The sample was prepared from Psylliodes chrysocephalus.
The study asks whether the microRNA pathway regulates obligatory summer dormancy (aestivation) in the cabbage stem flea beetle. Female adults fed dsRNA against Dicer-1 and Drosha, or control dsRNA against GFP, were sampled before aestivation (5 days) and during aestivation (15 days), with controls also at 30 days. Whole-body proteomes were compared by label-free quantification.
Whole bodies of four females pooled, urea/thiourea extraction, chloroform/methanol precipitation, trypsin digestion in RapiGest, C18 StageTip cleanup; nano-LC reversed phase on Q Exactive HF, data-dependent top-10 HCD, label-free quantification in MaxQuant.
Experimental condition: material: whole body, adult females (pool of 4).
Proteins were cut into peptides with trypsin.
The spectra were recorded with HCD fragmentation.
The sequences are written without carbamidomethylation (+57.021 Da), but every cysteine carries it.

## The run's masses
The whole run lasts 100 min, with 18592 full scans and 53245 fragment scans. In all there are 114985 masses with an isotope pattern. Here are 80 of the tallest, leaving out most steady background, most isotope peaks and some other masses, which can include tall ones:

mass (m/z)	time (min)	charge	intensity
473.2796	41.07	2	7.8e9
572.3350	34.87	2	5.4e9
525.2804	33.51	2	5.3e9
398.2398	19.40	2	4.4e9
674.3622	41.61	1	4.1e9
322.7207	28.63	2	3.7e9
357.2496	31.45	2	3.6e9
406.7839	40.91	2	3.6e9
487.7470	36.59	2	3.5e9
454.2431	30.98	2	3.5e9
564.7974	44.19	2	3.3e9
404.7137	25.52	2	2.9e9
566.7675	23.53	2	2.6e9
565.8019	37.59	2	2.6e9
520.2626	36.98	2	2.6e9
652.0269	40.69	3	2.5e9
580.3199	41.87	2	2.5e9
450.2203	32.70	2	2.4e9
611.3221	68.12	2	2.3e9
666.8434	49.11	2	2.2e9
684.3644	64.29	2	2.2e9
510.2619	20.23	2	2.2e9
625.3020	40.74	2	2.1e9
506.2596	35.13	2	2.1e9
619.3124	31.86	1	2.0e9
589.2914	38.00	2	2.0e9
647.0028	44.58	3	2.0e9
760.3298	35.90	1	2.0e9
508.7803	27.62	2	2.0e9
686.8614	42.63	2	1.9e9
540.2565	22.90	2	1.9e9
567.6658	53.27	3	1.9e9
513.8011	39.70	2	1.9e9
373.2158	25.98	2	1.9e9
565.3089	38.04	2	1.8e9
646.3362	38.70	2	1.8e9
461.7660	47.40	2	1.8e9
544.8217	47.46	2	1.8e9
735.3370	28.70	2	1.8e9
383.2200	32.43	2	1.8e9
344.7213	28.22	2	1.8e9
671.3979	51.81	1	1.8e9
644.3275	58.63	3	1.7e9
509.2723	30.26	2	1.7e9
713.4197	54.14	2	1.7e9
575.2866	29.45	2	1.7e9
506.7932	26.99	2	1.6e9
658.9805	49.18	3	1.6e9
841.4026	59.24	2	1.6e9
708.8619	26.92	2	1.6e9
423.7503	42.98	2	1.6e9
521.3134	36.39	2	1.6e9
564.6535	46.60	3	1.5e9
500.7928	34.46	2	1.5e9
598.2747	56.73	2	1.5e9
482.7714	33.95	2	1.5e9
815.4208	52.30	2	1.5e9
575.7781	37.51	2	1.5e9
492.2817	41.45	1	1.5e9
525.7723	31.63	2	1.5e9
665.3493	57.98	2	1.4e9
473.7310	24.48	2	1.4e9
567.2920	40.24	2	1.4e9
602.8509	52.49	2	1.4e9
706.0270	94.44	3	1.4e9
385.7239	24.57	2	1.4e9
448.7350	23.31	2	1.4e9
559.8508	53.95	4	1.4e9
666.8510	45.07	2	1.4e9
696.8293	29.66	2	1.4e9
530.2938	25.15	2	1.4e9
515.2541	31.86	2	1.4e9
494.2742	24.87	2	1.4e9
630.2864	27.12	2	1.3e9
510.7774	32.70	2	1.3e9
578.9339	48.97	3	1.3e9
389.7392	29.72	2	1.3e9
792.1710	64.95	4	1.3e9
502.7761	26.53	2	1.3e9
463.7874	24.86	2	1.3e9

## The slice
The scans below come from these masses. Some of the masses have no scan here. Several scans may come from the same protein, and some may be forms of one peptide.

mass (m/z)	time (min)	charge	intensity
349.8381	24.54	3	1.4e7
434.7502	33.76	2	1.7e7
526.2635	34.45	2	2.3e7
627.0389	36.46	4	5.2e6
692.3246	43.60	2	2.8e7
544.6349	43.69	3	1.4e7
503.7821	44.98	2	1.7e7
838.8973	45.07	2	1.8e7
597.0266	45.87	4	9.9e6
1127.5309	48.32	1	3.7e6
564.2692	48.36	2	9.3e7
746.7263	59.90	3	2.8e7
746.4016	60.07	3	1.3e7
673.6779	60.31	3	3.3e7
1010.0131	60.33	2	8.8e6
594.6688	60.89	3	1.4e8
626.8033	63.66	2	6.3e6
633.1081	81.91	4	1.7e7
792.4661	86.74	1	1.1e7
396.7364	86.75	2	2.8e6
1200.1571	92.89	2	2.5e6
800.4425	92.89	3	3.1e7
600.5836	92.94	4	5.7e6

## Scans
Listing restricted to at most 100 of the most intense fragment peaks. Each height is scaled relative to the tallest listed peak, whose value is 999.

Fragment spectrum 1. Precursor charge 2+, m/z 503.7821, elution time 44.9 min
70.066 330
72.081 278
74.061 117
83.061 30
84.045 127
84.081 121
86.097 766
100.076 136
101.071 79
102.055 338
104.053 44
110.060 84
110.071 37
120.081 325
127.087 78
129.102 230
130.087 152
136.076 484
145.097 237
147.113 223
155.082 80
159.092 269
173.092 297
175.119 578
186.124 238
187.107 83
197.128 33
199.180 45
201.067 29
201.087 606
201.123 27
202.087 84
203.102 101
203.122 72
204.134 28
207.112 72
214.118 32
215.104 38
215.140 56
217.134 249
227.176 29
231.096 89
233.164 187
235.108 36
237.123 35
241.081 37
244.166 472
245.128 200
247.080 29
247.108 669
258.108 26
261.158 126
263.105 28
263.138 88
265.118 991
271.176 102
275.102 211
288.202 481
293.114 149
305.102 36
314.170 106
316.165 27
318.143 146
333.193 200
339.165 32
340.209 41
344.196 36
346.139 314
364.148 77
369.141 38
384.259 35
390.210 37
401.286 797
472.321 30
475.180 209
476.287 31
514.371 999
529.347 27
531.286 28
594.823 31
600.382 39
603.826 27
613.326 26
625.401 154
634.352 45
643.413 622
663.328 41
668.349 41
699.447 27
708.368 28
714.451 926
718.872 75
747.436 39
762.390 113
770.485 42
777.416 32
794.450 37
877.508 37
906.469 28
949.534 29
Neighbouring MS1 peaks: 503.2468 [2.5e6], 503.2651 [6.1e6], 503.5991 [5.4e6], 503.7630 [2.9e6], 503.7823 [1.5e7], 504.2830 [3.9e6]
Annotation: 175.119: y1 | 288.202: y2 | 401.286: y3 | 514.371: y4 | 643.413: y5 | 714.451: y6 | 877.508: y7 | 293.114: b2 | 364.148: b3 | 271.176: y2-NH3 | 384.259: y3-NH3 | 625.401: y5-H2O | 275.102: b2-H2O | 346.139: b3-H2O | 475.180: b4-H2O | 102.055: a1 | 265.118: a2 | 173.092: internal-AE-CO | 199.180: internal-LL-CO | 201.087: internal-AE | 207.112: internal-YA-CO | 227.176: internal-LL | 235.108: internal-YA | 314.170: internal-AEL | 84.045: imm E-H2O | 86.097: imm L/I | 136.076: imm Y
First choice: EYAELLLR
Reliability: very high
Source protein: AMP deaminase (PSYICH_LOCUS11992, A0A9P0D8Z4)

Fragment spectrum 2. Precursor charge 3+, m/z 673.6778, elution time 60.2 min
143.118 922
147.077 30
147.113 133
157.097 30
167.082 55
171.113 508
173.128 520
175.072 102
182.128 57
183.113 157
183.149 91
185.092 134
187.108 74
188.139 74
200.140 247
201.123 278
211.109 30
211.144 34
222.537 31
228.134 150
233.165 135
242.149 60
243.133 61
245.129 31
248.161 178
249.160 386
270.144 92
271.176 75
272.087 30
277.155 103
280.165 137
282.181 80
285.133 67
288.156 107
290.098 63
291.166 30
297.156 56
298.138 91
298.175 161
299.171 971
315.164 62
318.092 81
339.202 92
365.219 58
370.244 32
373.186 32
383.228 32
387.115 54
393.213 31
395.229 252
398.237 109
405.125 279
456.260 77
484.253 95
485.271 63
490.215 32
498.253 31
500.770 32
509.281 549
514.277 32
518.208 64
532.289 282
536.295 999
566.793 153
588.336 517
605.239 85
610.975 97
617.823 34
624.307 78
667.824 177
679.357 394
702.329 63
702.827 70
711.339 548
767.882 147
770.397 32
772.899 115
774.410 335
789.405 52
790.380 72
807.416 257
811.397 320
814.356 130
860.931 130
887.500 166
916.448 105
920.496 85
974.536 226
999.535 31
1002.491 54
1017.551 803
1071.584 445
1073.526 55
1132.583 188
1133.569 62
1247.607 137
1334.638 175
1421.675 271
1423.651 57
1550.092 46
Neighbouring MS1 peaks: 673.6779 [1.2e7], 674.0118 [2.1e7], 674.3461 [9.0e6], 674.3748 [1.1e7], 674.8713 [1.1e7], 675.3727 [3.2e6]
Annotation: 147.113: y1 | 248.161: y2 | 395.229: y3 | 532.289: y4 | 679.357: y5 | 807.416: y6 | 920.496: y7 | 1017.551: y8 | 509.281: y8++ | 1132.583: y9 | 566.793: y9++ | 1247.607: y10 | 624.307: y10++ | 1334.638: y11 | 667.824: y11++ | 1421.675: y12 | 711.339: y12++ | 767.882: y13++ | 811.397: y14++ | 860.931: y15++ | 171.113: b2 | 299.171: b3 | 398.237: b4 | 485.271: b5 | 514.277: y4-H2O | 789.405: y6-H2O | 999.535: y8-H2O | 500.770: y8-NH3++ | 702.329: y12-H2O++ | 702.827: y12-NH3++ | 916.448: y16-NH3++ | 143.118: a2 | 271.176: a3 | 370.244: a4 | 147.077: internal-SS-CO | 173.128: internal-SL-CO | 175.072: internal-SS | 183.113: internal-SL-H2O | 183.149: internal-PL-CO | 187.108: internal-VS | 200.140: internal-QV-CO | 201.123: internal-SL | 211.144: internal-PL | 228.134: internal-QV | 242.149: internal-LQ | 270.144: internal-SLS-H2O | 272.087: internal-SSD-H2O | 285.133: internal-FH | 288.156: internal-SLS | 290.098: internal-SSD | 297.156: internal-QVS-H2O | 315.164: internal-QVS | 318.092: internal-SDD | 339.202: internal-PLQ | 405.125: internal-SSDD | 770.397: internal-PLQFHF
First choice: GLQVSLSSDDPLQFHFTK
Reliability: very high
Source protein: AMP deaminase (PSYICH_LOCUS11992, A0A9P0D8Z4)
Another precursor seems to contribute: LYPSLWPSIGSK (2+, m/z 674.37): 277.155: b2 | 291.166: y3 | 588.336: y6 | 774.410: y7 | 887.500: y8 | 974.536: y9 | 1071.584: y10

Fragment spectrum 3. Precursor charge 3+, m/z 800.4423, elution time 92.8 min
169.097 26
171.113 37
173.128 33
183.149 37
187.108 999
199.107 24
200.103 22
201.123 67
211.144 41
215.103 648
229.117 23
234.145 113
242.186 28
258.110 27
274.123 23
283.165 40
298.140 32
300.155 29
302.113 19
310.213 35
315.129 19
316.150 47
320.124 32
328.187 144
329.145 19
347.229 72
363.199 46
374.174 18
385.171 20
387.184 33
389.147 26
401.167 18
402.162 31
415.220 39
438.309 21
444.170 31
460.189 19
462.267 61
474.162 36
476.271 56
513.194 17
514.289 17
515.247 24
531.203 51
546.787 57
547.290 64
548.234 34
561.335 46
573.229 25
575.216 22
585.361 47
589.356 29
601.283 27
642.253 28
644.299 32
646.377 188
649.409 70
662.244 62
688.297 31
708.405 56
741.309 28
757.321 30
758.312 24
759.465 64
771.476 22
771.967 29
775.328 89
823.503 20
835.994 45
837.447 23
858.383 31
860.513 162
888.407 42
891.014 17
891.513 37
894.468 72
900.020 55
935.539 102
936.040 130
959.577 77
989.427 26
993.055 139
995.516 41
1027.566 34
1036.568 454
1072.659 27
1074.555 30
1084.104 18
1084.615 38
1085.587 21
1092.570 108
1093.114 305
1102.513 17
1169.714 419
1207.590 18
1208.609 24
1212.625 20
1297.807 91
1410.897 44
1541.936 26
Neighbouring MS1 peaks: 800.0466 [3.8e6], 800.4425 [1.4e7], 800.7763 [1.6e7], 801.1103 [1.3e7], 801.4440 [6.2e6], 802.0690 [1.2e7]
Annotation: 234.145: y2 | 347.229: y3 | 476.271: y4 | 589.356: y5 | 646.377: y6 | 759.465: y7 | 860.513: y8 | 959.577: y9 | 1072.659: y10 | 1169.714: y11 | 585.361: y11++ | 1297.807: y12 | 649.409: y12++ | 1410.897: y13 | 1541.936: y14 | 771.476: y14++ | 835.994: y15++ | 900.020: y16++ | 935.539: y17++ | 993.055: y18++ | 1036.568: y19++ | 1093.114: y20++ | 215.103: b2 | 328.187: b3 | 415.220: b4 | 601.283: b6 | 858.383: b8 | 989.427: b9 | 1102.513: b10 | 891.014: y16-H2O++ | 891.513: y16-NH3++ | 1027.566: y19-H2O++ | 1084.104: y20-H2O++ | 187.108: a2 | 171.113: internal-IG | 173.128: internal-LS-CO | 183.149: internal-PL-CO | 200.103: internal-AQ | 201.123: internal-LS | 211.144: internal-PL | 242.186: internal-LK | 258.110: internal-QE | 298.140: internal-LSD-H2O | 300.155: internal-GLE | 310.213: internal-PLV | 315.129: internal-DAQ | 316.150: internal-LSD | 329.145: internal-AQE | 374.174: internal-EML | 387.184: internal-LSDA | 389.147: internal-QEM | 402.162: internal-SDAQ | 438.309: internal-KPLV | 444.170: internal-DAQE | 460.189: internal-AQEM | 936.040: y17++ iso1
First choice: DVLSDAQEMLKPLVTIGLEISK
Reliability: very high
Source protein: phosphoglucomutase (alpha-D-glucose-1,6-bisphosphate-dependent) (PSYICH_LOCUS15297, A0A9P0GIZ6)

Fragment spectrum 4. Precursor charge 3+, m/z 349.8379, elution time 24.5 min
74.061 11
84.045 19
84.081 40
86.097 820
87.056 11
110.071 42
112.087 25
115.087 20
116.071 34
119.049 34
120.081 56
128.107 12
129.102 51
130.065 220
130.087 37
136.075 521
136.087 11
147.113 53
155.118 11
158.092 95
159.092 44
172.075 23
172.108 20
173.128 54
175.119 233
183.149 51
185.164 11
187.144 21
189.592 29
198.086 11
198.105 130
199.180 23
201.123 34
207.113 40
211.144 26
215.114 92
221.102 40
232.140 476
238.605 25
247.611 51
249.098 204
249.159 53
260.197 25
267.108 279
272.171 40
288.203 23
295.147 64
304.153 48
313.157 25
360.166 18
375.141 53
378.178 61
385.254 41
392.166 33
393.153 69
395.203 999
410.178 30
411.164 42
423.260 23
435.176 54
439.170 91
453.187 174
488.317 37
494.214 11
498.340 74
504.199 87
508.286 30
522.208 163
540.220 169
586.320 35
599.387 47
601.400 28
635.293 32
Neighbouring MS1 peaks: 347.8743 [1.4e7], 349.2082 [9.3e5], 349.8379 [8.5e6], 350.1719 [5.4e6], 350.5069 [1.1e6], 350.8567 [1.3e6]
Annotation: 175.119: y1 | 232.140: y2 | 395.203: y3 | 198.105: y3++ | 508.286: y4 | 267.108: b2 | 453.187: b3 | 540.220: b4 | 158.092: y1-NH3 | 215.114: y2-NH3 | 378.178: y3-NH3 | 189.592: y3-NH3++ | 249.098: b2-H2O | 435.176: b3-H2O | 522.208: b4-H2O | 635.293: b5-H2O | 173.128: internal-SI-CO | 201.123: internal-SI | 84.045: imm E-H2O | 86.097: imm L/I | 110.071: imm H | 112.087: imm R-NH3 | 136.075: imm Y | 159.092: imm W
First choice: EHWSIYGR
Reliability: very high
Source protein: phosphoglucomutase (alpha-D-glucose-1,6-bisphosphate-dependent) (PSYICH_LOCUS15297, A0A9P0GIZ6)

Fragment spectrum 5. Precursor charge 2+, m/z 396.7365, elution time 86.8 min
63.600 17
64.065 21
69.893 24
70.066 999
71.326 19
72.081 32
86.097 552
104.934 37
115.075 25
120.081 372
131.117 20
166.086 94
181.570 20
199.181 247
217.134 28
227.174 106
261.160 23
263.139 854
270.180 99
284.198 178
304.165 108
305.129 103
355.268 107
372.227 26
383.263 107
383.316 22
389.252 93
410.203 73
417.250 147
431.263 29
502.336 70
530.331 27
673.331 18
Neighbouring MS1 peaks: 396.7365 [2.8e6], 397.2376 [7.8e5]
Annotation: 166.086: y1 | 263.139: y2 | 410.203: y3 | 227.174: b2 | 284.198: b3 | 383.263: b4 | 530.331: b5 | 199.181: a2 | 355.268: a4 | 502.336: a5 | 270.180: internal-LGV | 304.165: internal-GVF | 417.250: internal-LGVF | 70.066: imm P | 72.081: imm V | 86.097: imm L/I | 120.081: imm F
First choice: ILGVFPF
Reliability: high
Source protein: UDP-glucuronosyltransferase (PSYICH_LOCUS963, A0A9P0G785)

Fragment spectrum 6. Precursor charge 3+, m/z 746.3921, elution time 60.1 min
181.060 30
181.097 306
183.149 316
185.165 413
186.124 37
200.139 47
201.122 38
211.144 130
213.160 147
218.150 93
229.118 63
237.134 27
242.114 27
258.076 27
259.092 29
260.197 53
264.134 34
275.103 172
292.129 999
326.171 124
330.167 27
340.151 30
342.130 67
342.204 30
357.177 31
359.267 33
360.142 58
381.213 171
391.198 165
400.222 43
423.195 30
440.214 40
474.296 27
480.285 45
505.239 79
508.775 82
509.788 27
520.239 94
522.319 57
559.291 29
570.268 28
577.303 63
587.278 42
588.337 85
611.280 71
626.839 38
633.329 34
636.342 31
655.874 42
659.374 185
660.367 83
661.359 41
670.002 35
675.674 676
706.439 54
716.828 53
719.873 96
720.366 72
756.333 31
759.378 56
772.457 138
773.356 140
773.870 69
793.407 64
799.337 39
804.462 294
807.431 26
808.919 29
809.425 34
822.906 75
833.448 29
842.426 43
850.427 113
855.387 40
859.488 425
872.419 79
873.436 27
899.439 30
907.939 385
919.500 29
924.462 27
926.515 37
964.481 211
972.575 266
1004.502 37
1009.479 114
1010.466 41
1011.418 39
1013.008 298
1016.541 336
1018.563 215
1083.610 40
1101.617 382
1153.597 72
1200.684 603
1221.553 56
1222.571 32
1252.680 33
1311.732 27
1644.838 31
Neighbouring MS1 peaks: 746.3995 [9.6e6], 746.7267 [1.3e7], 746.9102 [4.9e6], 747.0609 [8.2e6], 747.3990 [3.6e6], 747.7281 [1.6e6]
Annotation: 218.150: y2 | 381.213: y3 | 480.285: y4 | 804.462: y7 | 1016.541: y9 | 508.775: y9++ | 1153.597: y10 | 577.303: y10++ | 1252.680: y11 | 626.839: y11++ | 719.873: y13++ | 793.407: y14++ | 850.427: y15++ | 907.939: y16++ | 964.481: y17++ | 1013.008: y18++ | 675.674: y18+++ | 213.160: b2 | 822.906: b15++ | 200.139: y2-H2O | 201.122: y2-NH3 | 1004.502: y18-NH3++ | 185.165: a2 | 326.171: internal-PLD | 440.214: internal-PLDN
First choice: IVPLDNFGEVHPDPNLVYAK
Reliability: very high
Source protein: phosphoglucomutase (alpha-D-glucose-1,6-bisphosphate-dependent) (PSYICH_LOCUS15297, A0A9P0GIZ6)

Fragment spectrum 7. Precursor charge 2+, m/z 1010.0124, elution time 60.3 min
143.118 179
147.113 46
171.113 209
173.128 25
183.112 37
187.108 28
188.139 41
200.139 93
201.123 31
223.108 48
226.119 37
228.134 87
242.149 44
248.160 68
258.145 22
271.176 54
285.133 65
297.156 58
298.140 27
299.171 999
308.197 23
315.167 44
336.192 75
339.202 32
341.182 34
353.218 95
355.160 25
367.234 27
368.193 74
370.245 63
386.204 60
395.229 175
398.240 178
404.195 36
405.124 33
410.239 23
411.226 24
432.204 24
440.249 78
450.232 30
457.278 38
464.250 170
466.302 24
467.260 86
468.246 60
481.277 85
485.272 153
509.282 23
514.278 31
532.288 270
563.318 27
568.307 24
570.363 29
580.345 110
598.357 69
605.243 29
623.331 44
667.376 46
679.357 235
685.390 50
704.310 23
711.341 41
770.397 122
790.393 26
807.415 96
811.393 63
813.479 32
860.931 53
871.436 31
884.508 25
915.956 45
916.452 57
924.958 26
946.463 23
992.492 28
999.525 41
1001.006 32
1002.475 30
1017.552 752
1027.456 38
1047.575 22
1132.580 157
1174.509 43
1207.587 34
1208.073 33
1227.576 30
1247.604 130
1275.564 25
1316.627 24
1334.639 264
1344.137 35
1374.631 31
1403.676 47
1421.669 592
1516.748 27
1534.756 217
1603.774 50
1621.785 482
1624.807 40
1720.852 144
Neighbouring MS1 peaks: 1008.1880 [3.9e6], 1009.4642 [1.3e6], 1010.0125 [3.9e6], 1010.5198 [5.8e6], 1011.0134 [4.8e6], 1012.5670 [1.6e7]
The same neutral mass as scan 2, at another charge and at about the same time. Shared peaks include that scan's y8, y9, y10, y11, y12, y12++, y14++ and y15++.
Annotation: 147.113: y1 | 248.160: y2 | 395.229: y3 | 532.288: y4 | 679.357: y5 | 807.415: y6 | 1017.552: y8 | 1132.580: y9 | 1247.604: y10 | 1334.639: y11 | 1421.669: y12 | 711.341: y12++ | 1534.756: y13 | 1621.785: y14 | 811.393: y14++ | 1720.852: y15 | 860.931: y15++ | 924.958: y16++ | 171.113: b2 | 299.171: b3 | 398.240: b4 | 485.272: b5 | 598.357: b6 | 685.390: b7 | 1002.475: b10 | 1624.807: b15 | 514.278: y4-H2O | 790.393: y6-NH3 | 1316.627: y11-H2O | 1516.748: y13-H2O | 1603.774: y14-H2O | 915.956: y16-H2O++ | 916.452: y16-NH3++ | 467.260: b5-H2O | 468.246: b5-NH3 | 580.345: b6-H2O | 667.376: b7-H2O | 143.118: a2 | 271.176: a3 | 370.245: a4 | 457.278: a5 | 570.363: a6 | 1001.006: prec-H2O++ | 173.128: internal-SL-CO | 183.112: internal-SL-H2O | 187.108: internal-VS | 200.139: internal-QV-CO | 201.123: internal-SL | 228.134: internal-QV | 242.149: internal-LQ | 285.133: internal-FH | 297.156: internal-QVS-H2O | 315.167: internal-QVS | 339.202: internal-PLQ | 405.124: internal-SSDD | 432.204: internal-FHF | 623.331: internal-PLQFH | 770.397: internal-PLQFHF
First choice: GLQVSLSSDDPLQFHFTK
Reliability: very high
Source protein: AMP deaminase (PSYICH_LOCUS11992, A0A9P0D8Z4)

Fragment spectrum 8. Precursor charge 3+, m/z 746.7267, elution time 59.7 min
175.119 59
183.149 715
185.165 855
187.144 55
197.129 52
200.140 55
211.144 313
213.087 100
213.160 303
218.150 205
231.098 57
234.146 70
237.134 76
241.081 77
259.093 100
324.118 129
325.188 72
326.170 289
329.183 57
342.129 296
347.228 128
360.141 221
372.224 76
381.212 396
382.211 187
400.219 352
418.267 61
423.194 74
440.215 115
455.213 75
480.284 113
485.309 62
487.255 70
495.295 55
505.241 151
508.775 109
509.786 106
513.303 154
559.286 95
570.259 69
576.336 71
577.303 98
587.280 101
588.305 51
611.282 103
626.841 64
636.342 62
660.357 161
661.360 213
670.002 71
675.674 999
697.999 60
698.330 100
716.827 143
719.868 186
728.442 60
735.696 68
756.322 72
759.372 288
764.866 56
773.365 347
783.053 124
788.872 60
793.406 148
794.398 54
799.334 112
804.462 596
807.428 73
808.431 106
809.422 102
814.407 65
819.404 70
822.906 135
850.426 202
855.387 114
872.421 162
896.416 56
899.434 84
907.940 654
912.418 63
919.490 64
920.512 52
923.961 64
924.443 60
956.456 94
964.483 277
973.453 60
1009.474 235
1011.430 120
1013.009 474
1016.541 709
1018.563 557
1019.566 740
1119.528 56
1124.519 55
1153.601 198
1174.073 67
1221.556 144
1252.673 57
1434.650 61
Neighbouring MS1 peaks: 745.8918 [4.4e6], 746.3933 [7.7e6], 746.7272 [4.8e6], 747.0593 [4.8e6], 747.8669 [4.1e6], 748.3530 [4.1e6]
Annotation: 218.150: y2 | 381.212: y3 | 480.284: y4 | 804.462: y7 | 919.490: y8 | 1016.541: y9 | 508.775: y9++ | 1153.601: y10 | 577.303: y10++ | 1252.673: y11 | 626.841: y11++ | 719.868: y13++ | 793.406: y14++ | 850.426: y15++ | 907.940: y16++ | 964.483: y17++ | 1013.009: y18++ | 675.674: y18+++ | 213.160: b2 | 822.906: b15++ | 200.140: y2-H2O | 576.336: y5-NH3 | 899.434: y16-NH3++ | 185.165: a2 | 325.188: internal-PNL | 326.170: internal-PLD | 440.215: internal-PLDN | 587.280: internal-PLDNF
First choice: IVPLDNFGEVHPDPNLVYAK with an M+1 precursor
Reliability: very high
Source protein: phosphoglucomutase (alpha-D-glucose-1,6-bisphosphate-dependent) (PSYICH_LOCUS15297, A0A9P0GIZ6)

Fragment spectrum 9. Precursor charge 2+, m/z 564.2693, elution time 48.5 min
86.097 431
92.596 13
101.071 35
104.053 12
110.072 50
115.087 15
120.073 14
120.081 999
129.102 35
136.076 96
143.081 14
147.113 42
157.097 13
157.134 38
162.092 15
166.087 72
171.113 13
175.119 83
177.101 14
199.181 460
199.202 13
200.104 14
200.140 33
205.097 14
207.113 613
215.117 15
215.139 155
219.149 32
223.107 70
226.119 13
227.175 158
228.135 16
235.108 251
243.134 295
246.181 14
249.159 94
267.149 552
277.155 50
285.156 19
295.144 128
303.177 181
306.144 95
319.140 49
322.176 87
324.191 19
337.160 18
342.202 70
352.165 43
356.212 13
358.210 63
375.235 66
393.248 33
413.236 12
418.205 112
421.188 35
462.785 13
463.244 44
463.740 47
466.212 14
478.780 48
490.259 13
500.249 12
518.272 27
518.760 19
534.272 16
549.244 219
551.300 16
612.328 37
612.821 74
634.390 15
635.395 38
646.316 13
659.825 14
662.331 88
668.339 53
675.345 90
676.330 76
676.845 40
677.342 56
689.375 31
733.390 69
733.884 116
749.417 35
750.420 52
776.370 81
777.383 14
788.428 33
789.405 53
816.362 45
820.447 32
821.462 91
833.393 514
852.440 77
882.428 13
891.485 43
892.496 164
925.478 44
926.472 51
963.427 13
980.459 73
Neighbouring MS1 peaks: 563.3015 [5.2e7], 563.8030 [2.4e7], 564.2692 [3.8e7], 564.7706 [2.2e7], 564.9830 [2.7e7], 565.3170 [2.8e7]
Annotation: 175.119: y1 | 303.177: y3 | 418.205: y4 | 549.244: y5 | 662.331: y6 | 776.370: y7 | 833.393: y8 | 980.459: y9 | 295.144: b2 | 352.165: b3 | 466.212: b4 | 215.117: y2-NH3 | 816.362: y8-NH3 | 963.427: y9-NH3 | 267.149: a2 | 177.101: internal-FG-CO | 200.140: internal-NL-CO | 205.097: internal-FG | 228.135: internal-NL | 285.156: internal-GNL | 319.140: internal-FGN | 86.097: imm L/I | 104.053: imm M | 120.081: imm F
First choice: FFGNLMDAGR
Reliability: very high
Source protein: phosphoglucomutase (alpha-D-glucose-1,6-bisphosphate-dependent) (PSYICH_LOCUS15297, A0A9P0GIZ6)
Another precursor seems to contribute: SFAADAGLFVK (2+, m/z 563.30): 147.113: y1 | 235.108: b2 | 246.181: y2 | 306.144: b3 | 393.248: y3 | 634.390: y6 | 749.417: y7

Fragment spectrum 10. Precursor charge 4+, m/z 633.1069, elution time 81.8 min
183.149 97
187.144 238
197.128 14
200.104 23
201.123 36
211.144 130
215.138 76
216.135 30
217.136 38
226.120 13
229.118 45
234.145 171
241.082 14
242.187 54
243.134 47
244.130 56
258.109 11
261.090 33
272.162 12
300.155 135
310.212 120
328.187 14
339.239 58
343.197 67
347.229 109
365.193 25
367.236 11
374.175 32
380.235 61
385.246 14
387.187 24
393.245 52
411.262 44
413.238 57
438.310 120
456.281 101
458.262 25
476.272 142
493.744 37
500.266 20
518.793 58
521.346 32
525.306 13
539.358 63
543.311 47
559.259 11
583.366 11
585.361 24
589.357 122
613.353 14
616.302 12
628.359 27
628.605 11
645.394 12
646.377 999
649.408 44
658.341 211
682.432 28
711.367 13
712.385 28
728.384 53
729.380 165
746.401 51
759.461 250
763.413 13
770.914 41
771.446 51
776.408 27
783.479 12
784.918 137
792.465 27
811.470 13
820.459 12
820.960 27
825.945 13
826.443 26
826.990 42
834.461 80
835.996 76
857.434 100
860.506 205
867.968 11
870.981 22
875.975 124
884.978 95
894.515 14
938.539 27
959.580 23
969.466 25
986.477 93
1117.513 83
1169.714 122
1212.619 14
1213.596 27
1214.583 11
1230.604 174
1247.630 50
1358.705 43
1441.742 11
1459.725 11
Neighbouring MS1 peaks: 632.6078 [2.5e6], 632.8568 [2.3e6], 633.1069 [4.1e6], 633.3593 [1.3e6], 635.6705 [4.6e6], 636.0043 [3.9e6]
Annotation: 234.145: y2 | 347.229: y3 | 476.272: y4 | 589.357: y5 | 646.377: y6 | 759.461: y7 | 380.235: y7++ | 860.506: y8 | 959.580: y9 | 1169.714: y11 | 585.361: y11++ | 649.408: y12++ | 835.996: y15++ | 244.130: b2 | 343.197: b3 | 456.281: b4 | 543.311: b5 | 272.162: b5++ | 658.341: b6 | 729.380: b7 | 365.193: b7++ | 857.434: b8 | 986.477: b9 | 493.744: b9++ | 1117.513: b10 | 559.259: b10++ | 1230.604: b11 | 1358.705: b12 | 728.384: b13++ | 784.918: b14++ | 834.461: b15++ | 884.978: b16++ | 458.262: y4-H2O | 826.990: y15-H2O++ | 226.120: b2-H2O | 525.306: b5-H2O | 711.367: b7-H2O | 776.408: b14-NH3++ | 825.945: b15-NH3++ | 875.975: b16-H2O++ | 216.135: a2 | 628.359: prec-NH3++++ | 183.149: internal-PL-CO | 187.144: internal-TI-CO | 197.128: internal-TI-H2O | 200.104: internal-AQ | 201.123: internal-LS | 211.144: internal-PL | 215.138: internal-TI | 242.187: internal-LK | 243.134: internal-LE | 258.109: internal-QE | 261.090: internal-EM | 300.155: internal-GLE | 310.212: internal-PLV | 328.187: internal-DVL | 339.239: internal-LKP | 374.175: internal-EML | 385.246: internal-TIGL | 387.187: internal-LSDA | 411.262: internal-PLVT | 413.238: internal-IGLE | 438.310: internal-KPLV | 628.605: prec-NH3++++ iso1 | 826.443: b15-NH3++ iso1
First choice: KDVLSDAQEMLKPLVTIGLEISK with an M+2 precursor
Reliability: very high
Source protein: phosphoglucomutase (alpha-D-glucose-1,6-bisphosphate-dependent) (PSYICH_LOCUS15297, A0A9P0GIZ6)

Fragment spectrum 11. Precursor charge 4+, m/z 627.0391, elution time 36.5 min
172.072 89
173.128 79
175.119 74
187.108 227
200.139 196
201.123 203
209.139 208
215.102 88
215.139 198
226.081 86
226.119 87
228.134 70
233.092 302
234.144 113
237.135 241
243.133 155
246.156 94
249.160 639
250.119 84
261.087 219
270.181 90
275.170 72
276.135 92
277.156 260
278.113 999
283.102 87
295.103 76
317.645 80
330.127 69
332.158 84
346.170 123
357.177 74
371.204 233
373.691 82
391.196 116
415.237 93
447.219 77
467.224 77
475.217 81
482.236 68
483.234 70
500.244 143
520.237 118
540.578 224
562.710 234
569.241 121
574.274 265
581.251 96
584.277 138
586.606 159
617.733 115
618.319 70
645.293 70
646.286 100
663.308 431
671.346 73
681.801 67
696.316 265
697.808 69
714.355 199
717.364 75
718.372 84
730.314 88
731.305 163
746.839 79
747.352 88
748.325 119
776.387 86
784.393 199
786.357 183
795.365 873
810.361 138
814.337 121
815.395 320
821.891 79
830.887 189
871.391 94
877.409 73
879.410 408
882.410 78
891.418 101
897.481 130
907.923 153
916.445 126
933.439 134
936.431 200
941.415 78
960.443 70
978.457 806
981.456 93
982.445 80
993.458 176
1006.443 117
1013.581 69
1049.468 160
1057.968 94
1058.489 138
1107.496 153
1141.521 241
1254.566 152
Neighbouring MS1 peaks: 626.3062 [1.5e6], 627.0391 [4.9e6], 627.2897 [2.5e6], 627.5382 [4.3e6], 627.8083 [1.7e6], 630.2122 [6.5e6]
Annotation: 234.144: y2 | 371.204: y3 | 500.244: y4 | 663.308: y5 | 332.158: y5++ | 776.387: y6 | 891.418: y7 | 1006.443: y8 | 1107.496: y9 | 1254.566: y10 | 696.316: y11++ | 746.839: y12++ | 795.365: y13++ | 830.887: y14++ | 879.410: y15++ | 586.606: y15+++ | 907.923: y16++ | 936.431: y17++ | 993.458: y18++ | 1057.968: y19++ | 278.113: b2 | 391.196: b3 | 520.237: b4 | 748.325: b7 | 482.236: y4-H2O | 645.293: y5-H2O | 646.286: y5-NH3 | 786.357: y13-H2O++ | 1049.468: y19-NH3++ | 261.087: b2-NH3 | 730.314: b7-H2O | 731.305: b7-NH3 | 250.119: a2 | 172.072: internal-NG | 200.139: internal-NI-CO | 215.139: internal-IE-CO | 226.119: internal-GPA | 228.134: internal-NI | 243.133: internal-IE | 249.160: internal-IY-CO | 277.156: internal-IY | 357.177: internal-NIE | 483.234: internal-PTHF
First choice: YNIENGGPAPTHFTDDIYEHSK
Reliability: very high
Source protein: phosphoglucomutase (alpha-D-glucose-1,6-bisphosphate-dependent) (PSYICH_LOCUS15297, A0A9P0GIZ6)

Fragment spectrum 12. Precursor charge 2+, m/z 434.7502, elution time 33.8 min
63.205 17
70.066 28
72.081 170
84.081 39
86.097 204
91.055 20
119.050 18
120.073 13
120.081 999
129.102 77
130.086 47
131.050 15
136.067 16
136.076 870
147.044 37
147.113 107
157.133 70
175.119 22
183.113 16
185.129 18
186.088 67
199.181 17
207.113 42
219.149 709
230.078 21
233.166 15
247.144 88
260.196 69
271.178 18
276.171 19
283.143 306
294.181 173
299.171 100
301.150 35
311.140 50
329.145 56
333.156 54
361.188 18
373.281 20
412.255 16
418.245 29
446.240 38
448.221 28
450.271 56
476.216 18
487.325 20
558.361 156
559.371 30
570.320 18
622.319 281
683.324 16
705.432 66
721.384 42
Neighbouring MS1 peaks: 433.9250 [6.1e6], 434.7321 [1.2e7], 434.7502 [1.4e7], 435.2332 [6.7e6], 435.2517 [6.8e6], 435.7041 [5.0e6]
Annotation: 147.113: y1 | 260.196: y2 | 373.281: y3 | 487.325: y4 | 558.361: y5 | 705.432: y6 | 311.140: b2 | 129.102: y1-H2O | 130.086: y1-NH3 | 283.143: a2 | 186.088: internal-AN | 299.171: internal-ANI | 333.156: internal-FAN | 412.255: internal-ANII | 446.240: internal-FANI | 84.081: imm K-NH3 | 86.097: imm L/I | 120.081: imm F | 136.076: imm Y
First choice: YFANIIK
Reliability: very high
Source protein: AMP deaminase (PSYICH_LOCUS11992, A0A9P0D8Z4)
Another precursor seems to contribute: FVGDGVFK (2+, m/z 434.73): 247.144: b2 | 294.181: y2 | 450.271: y4 | 476.216: b5 | 622.319: y6 | 721.384: y7

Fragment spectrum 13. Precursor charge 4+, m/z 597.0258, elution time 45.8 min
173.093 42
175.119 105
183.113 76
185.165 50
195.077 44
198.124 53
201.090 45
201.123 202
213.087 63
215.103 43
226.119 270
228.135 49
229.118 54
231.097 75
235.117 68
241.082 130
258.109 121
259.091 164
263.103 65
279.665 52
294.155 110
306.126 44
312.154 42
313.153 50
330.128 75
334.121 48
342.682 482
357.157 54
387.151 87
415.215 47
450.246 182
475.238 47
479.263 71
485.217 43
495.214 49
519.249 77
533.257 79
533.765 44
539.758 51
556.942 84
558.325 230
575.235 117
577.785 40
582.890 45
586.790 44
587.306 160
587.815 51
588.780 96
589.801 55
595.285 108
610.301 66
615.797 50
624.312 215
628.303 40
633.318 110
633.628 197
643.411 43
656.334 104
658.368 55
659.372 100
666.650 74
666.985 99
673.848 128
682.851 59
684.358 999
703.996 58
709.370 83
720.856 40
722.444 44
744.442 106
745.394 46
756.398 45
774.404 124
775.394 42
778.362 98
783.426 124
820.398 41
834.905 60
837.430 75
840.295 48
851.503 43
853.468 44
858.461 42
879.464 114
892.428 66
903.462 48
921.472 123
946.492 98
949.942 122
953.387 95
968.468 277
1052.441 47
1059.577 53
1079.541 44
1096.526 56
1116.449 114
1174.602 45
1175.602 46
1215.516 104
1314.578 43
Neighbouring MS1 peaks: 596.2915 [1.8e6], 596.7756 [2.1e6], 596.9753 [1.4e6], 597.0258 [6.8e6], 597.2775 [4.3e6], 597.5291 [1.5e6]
Annotation: 175.119: y1 | 450.246: y3 | 587.306: y4 | 294.155: y4++ | 684.358: y5 | 342.682: y5++ | 783.426: y6 | 946.492: y7 | 1059.577: y8 | 1174.602: y9 | 656.334: y10++ | 720.856: y11++ | 778.362: y12++ | 519.249: y12+++ | 834.905: y13++ | 556.942: y13+++ | 892.428: y14++ | 595.285: y14+++ | 949.942: y15++ | 633.628: y15+++ | 666.650: y16+++ | 258.109: b3 | 387.151: b4 | 330.128: internal-AEE | 666.985: y16+++ iso1 | 1175.602: y9 iso1
First choice: GAEEVDDLDEHDLYVPHFQR with an M+1 precursor
Reliability: very high
Source protein: AMP deaminase (PSYICH_LOCUS11992, A0A9P0D8Z4)

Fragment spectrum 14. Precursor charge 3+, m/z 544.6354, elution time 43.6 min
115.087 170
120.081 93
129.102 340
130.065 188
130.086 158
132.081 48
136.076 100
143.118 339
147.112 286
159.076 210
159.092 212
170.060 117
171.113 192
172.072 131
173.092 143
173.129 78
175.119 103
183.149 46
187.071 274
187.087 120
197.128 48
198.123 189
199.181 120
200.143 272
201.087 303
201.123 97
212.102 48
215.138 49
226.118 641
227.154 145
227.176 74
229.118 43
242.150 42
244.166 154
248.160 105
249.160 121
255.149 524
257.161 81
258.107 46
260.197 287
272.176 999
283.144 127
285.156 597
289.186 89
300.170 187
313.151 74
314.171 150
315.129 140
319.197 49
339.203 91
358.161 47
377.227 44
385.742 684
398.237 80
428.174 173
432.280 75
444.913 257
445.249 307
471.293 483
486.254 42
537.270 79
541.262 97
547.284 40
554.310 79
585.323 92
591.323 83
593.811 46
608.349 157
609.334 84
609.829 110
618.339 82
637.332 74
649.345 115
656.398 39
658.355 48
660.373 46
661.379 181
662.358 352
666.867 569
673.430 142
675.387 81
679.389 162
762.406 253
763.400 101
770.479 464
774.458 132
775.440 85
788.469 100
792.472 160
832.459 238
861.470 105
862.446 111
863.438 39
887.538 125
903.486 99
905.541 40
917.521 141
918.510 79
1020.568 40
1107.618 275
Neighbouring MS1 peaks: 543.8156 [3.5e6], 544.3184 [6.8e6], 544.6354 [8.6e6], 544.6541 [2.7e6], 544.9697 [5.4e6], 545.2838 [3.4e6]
Annotation: 147.112: y1 | 260.197: y2 | 471.293: y4 | 608.349: y5 | 679.389: y6 | 792.472: y7 | 1107.618: y10 | 554.310: y10++ | 618.339: y11++ | 666.867: y12++ | 444.913: y12+++ | 300.170: b2 | 129.102: y1-H2O | 130.086: y1-NH3 | 591.323: y5-NH3 | 662.358: y6-NH3 | 775.440: y7-NH3 | 609.334: y11-H2O++ | 609.829: y11-NH3++ | 658.355: y12-NH3++ | 272.176: a2 | 313.151: internal-PQS | 339.203: internal-LPQ | 428.174: internal-PQSD | 541.262: internal-PQSDI | 159.092: imm W | 445.249: y12+++ iso1
First choice: WLPQSDILAHPNIK
Reliability: very high
Source protein: UDP-glucuronosyltransferase (PSYICH_LOCUS963, A0A9P0G785)

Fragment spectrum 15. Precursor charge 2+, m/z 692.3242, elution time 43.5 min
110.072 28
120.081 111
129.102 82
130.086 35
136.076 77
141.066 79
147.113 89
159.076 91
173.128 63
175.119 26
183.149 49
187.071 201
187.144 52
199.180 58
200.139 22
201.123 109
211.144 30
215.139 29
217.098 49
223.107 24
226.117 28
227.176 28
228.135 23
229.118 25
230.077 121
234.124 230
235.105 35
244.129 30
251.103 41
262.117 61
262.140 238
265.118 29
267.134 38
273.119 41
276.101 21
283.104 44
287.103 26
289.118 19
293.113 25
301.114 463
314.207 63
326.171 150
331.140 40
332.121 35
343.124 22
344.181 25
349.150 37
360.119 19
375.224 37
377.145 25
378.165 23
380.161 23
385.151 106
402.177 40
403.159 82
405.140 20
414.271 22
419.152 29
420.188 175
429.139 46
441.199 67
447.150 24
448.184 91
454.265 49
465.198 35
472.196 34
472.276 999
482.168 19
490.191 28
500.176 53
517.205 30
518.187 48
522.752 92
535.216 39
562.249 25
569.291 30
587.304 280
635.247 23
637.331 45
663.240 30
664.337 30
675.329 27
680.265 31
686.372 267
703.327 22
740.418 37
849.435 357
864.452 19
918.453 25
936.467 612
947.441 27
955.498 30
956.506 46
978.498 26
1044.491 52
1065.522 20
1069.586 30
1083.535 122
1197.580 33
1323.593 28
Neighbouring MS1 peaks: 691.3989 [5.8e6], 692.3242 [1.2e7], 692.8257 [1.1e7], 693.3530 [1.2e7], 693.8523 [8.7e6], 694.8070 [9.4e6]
Annotation: 147.113: y1 | 262.140: y2 | 375.224: y3 | 472.276: y4 | 587.304: y5 | 686.372: y6 | 849.435: y7 | 936.467: y8 | 1083.535: y9 | 1197.580: y10 | 187.071: b2 | 301.114: b3 | 448.184: b4 | 535.216: b5 | 129.102: y1-H2O | 130.086: y1-NH3 | 244.129: y2-H2O | 454.265: y4-H2O | 569.291: y5-H2O | 918.453: y8-H2O | 1065.522: y9-H2O | 283.104: b3-H2O | 517.205: b5-H2O | 518.187: b5-NH3 | 680.265: b6-H2O | 159.076: a2 | 273.119: a3 | 420.188: a4 | 183.149: internal-PI-CO | 201.123: internal-ID-CO | 211.144: internal-PI | 223.107: internal-SY-CO | 229.118: internal-ID | 230.077: internal-DN | 234.124: internal-NF-CO | 251.103: internal-SY | 262.117: internal-NF | 326.171: internal-DPI | 331.140: internal-NFS-H2O | 349.150: internal-NFS | 377.145: internal-DNF | 378.165: internal-YVD | 441.199: internal-DPID | 465.198: internal-SYVD | 120.081: imm F | 136.076: imm Y
First choice: ADNFSYVDPIDK
Reliability: very high
Source protein: phosphoglucomutase (alpha-D-glucose-1,6-bisphosphate-dependent) (PSYICH_LOCUS15297, A0A9P0GIZ6)

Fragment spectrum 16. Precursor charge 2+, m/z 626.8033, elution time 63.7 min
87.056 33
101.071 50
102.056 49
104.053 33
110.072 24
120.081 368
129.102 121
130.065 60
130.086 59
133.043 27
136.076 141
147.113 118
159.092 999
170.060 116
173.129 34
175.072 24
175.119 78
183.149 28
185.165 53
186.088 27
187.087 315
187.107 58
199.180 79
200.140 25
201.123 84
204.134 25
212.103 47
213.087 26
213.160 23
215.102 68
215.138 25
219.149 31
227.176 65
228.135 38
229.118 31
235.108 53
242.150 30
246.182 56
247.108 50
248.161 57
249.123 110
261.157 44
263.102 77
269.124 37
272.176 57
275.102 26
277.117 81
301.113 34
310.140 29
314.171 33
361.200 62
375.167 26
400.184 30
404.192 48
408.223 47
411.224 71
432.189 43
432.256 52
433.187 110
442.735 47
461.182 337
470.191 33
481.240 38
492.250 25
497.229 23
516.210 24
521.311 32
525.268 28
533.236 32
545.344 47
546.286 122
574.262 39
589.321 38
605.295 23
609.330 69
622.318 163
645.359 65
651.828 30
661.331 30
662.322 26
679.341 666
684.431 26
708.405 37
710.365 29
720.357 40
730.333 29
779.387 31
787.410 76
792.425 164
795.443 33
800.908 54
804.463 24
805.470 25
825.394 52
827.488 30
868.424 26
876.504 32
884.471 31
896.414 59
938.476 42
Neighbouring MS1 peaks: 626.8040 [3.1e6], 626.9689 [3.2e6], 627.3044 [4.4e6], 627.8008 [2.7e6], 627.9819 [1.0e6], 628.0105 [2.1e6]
Annotation: 147.113: y1 | 248.161: y2 | 411.224: y3 | 525.268: y4 | 622.318: y5 | 679.341: y6 | 792.425: y7 | 275.102: b2 | 461.182: b3 | 574.262: b4 | 129.102: y1-H2O | 130.086: y1-NH3 | 605.295: y5-NH3 | 661.331: y6-H2O | 481.240: y8-NH3++ | 247.108: a2 | 433.187: a3 | 212.103: internal-PN | 269.124: internal-GPN | 375.167: internal-PNY | 432.189: internal-GPNY | 87.056: imm N | 101.071: imm Q | 136.076: imm Y | 159.092: imm W
First choice: (pyro)-QYWLGPNYTK
Reliability: very high
Source protein: AMP deaminase (PSYICH_LOCUS11992, A0A9P0D8Z4)

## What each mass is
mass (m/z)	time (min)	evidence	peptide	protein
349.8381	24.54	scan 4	EHWSIYGR	phosphoglucomutase (alpha-D-glucose-1,6-bisphosphate-dependent) (A0A9P0GIZ6)
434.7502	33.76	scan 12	YFANIIK	AMP deaminase (A0A9P0D8Z4)
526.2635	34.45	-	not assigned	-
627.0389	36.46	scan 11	YNIENGGPAPTHFTDDIYEHSK	phosphoglucomutase (alpha-D-glucose-1,6-bisphosphate-dependent) (A0A9P0GIZ6)
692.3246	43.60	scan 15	ADNFSYVDPIDK	phosphoglucomutase (alpha-D-glucose-1,6-bisphosphate-dependent) (A0A9P0GIZ6)
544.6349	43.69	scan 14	WLPQSDILAHPNIK	UDP-glucuronosyltransferase (A0A9P0G785)
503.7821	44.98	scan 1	EYAELLLR	AMP deaminase (A0A9P0D8Z4)
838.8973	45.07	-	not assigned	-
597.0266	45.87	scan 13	GAEEVDDLDEHDLYVPHFQR with an M+1 precursor	AMP deaminase (A0A9P0D8Z4)
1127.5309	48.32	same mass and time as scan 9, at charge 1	FFGNLMDAGR	phosphoglucomutase (alpha-D-glucose-1,6-bisphosphate-dependent) (A0A9P0GIZ6)
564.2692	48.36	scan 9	FFGNLMDAGR	phosphoglucomutase (alpha-D-glucose-1,6-bisphosphate-dependent) (A0A9P0GIZ6)
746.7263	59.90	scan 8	IVPLDNFGEVHPDPNLVYAK with an M+1 precursor	phosphoglucomutase (alpha-D-glucose-1,6-bisphosphate-dependent) (A0A9P0GIZ6)
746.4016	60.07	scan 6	IVPLDNFGEVHPDPNLVYAK	phosphoglucomutase (alpha-D-glucose-1,6-bisphosphate-dependent) (A0A9P0GIZ6)
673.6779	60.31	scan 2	GLQVSLSSDDPLQFHFTK	AMP deaminase (A0A9P0D8Z4)
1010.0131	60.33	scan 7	GLQVSLSSDDPLQFHFTK	AMP deaminase (A0A9P0D8Z4)
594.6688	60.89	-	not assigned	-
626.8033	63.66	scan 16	(pyro)-QYWLGPNYTK	AMP deaminase (A0A9P0D8Z4)
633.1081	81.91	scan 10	KDVLSDAQEMLKPLVTIGLEISK with an M+2 precursor	phosphoglucomutase (alpha-D-glucose-1,6-bisphosphate-dependent) (A0A9P0GIZ6)
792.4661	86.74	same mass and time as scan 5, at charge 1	ILGVFPF	UDP-glucuronosyltransferase (A0A9P0G785)
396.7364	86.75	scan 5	ILGVFPF	UDP-glucuronosyltransferase (A0A9P0G785)
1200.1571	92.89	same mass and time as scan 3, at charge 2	DVLSDAQEMLKPLVTIGLEISK	phosphoglucomutase (alpha-D-glucose-1,6-bisphosphate-dependent) (A0A9P0GIZ6)
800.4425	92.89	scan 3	DVLSDAQEMLKPLVTIGLEISK	phosphoglucomutase (alpha-D-glucose-1,6-bisphosphate-dependent) (A0A9P0GIZ6)
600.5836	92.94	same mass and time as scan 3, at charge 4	DVLSDAQEMLKPLVTIGLEISK	phosphoglucomutase (alpha-D-glucose-1,6-bisphosphate-dependent) (A0A9P0GIZ6)

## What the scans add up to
- Scans 1, 2, 7, 12, 13 and 16: 5 peptides of AMP deaminase (PSYICH_LOCUS11992, A0A9P0D8Z4). These scans cover residues 103-122, 190-197, 391-397, 631-648 and 688-697 of its 742 residues.
- Scans 3, 4, 6, 8, 9, 10, 11 and 15: 7 peptides of phosphoglucomutase (alpha-D-glucose-1,6-bisphosphate-dependent) (PSYICH_LOCUS15297, A0A9P0GIZ6). These scans cover residues 130-151, 254-273, 364-373, 418-425, 474-485 and 527-549 of its 563 residues.
- Scans 5 and 14: 2 peptides of UDP-glucuronosyltransferase (PSYICH_LOCUS963, A0A9P0G785). These scans cover residues 26-32 and 353-366 of its 530 residues.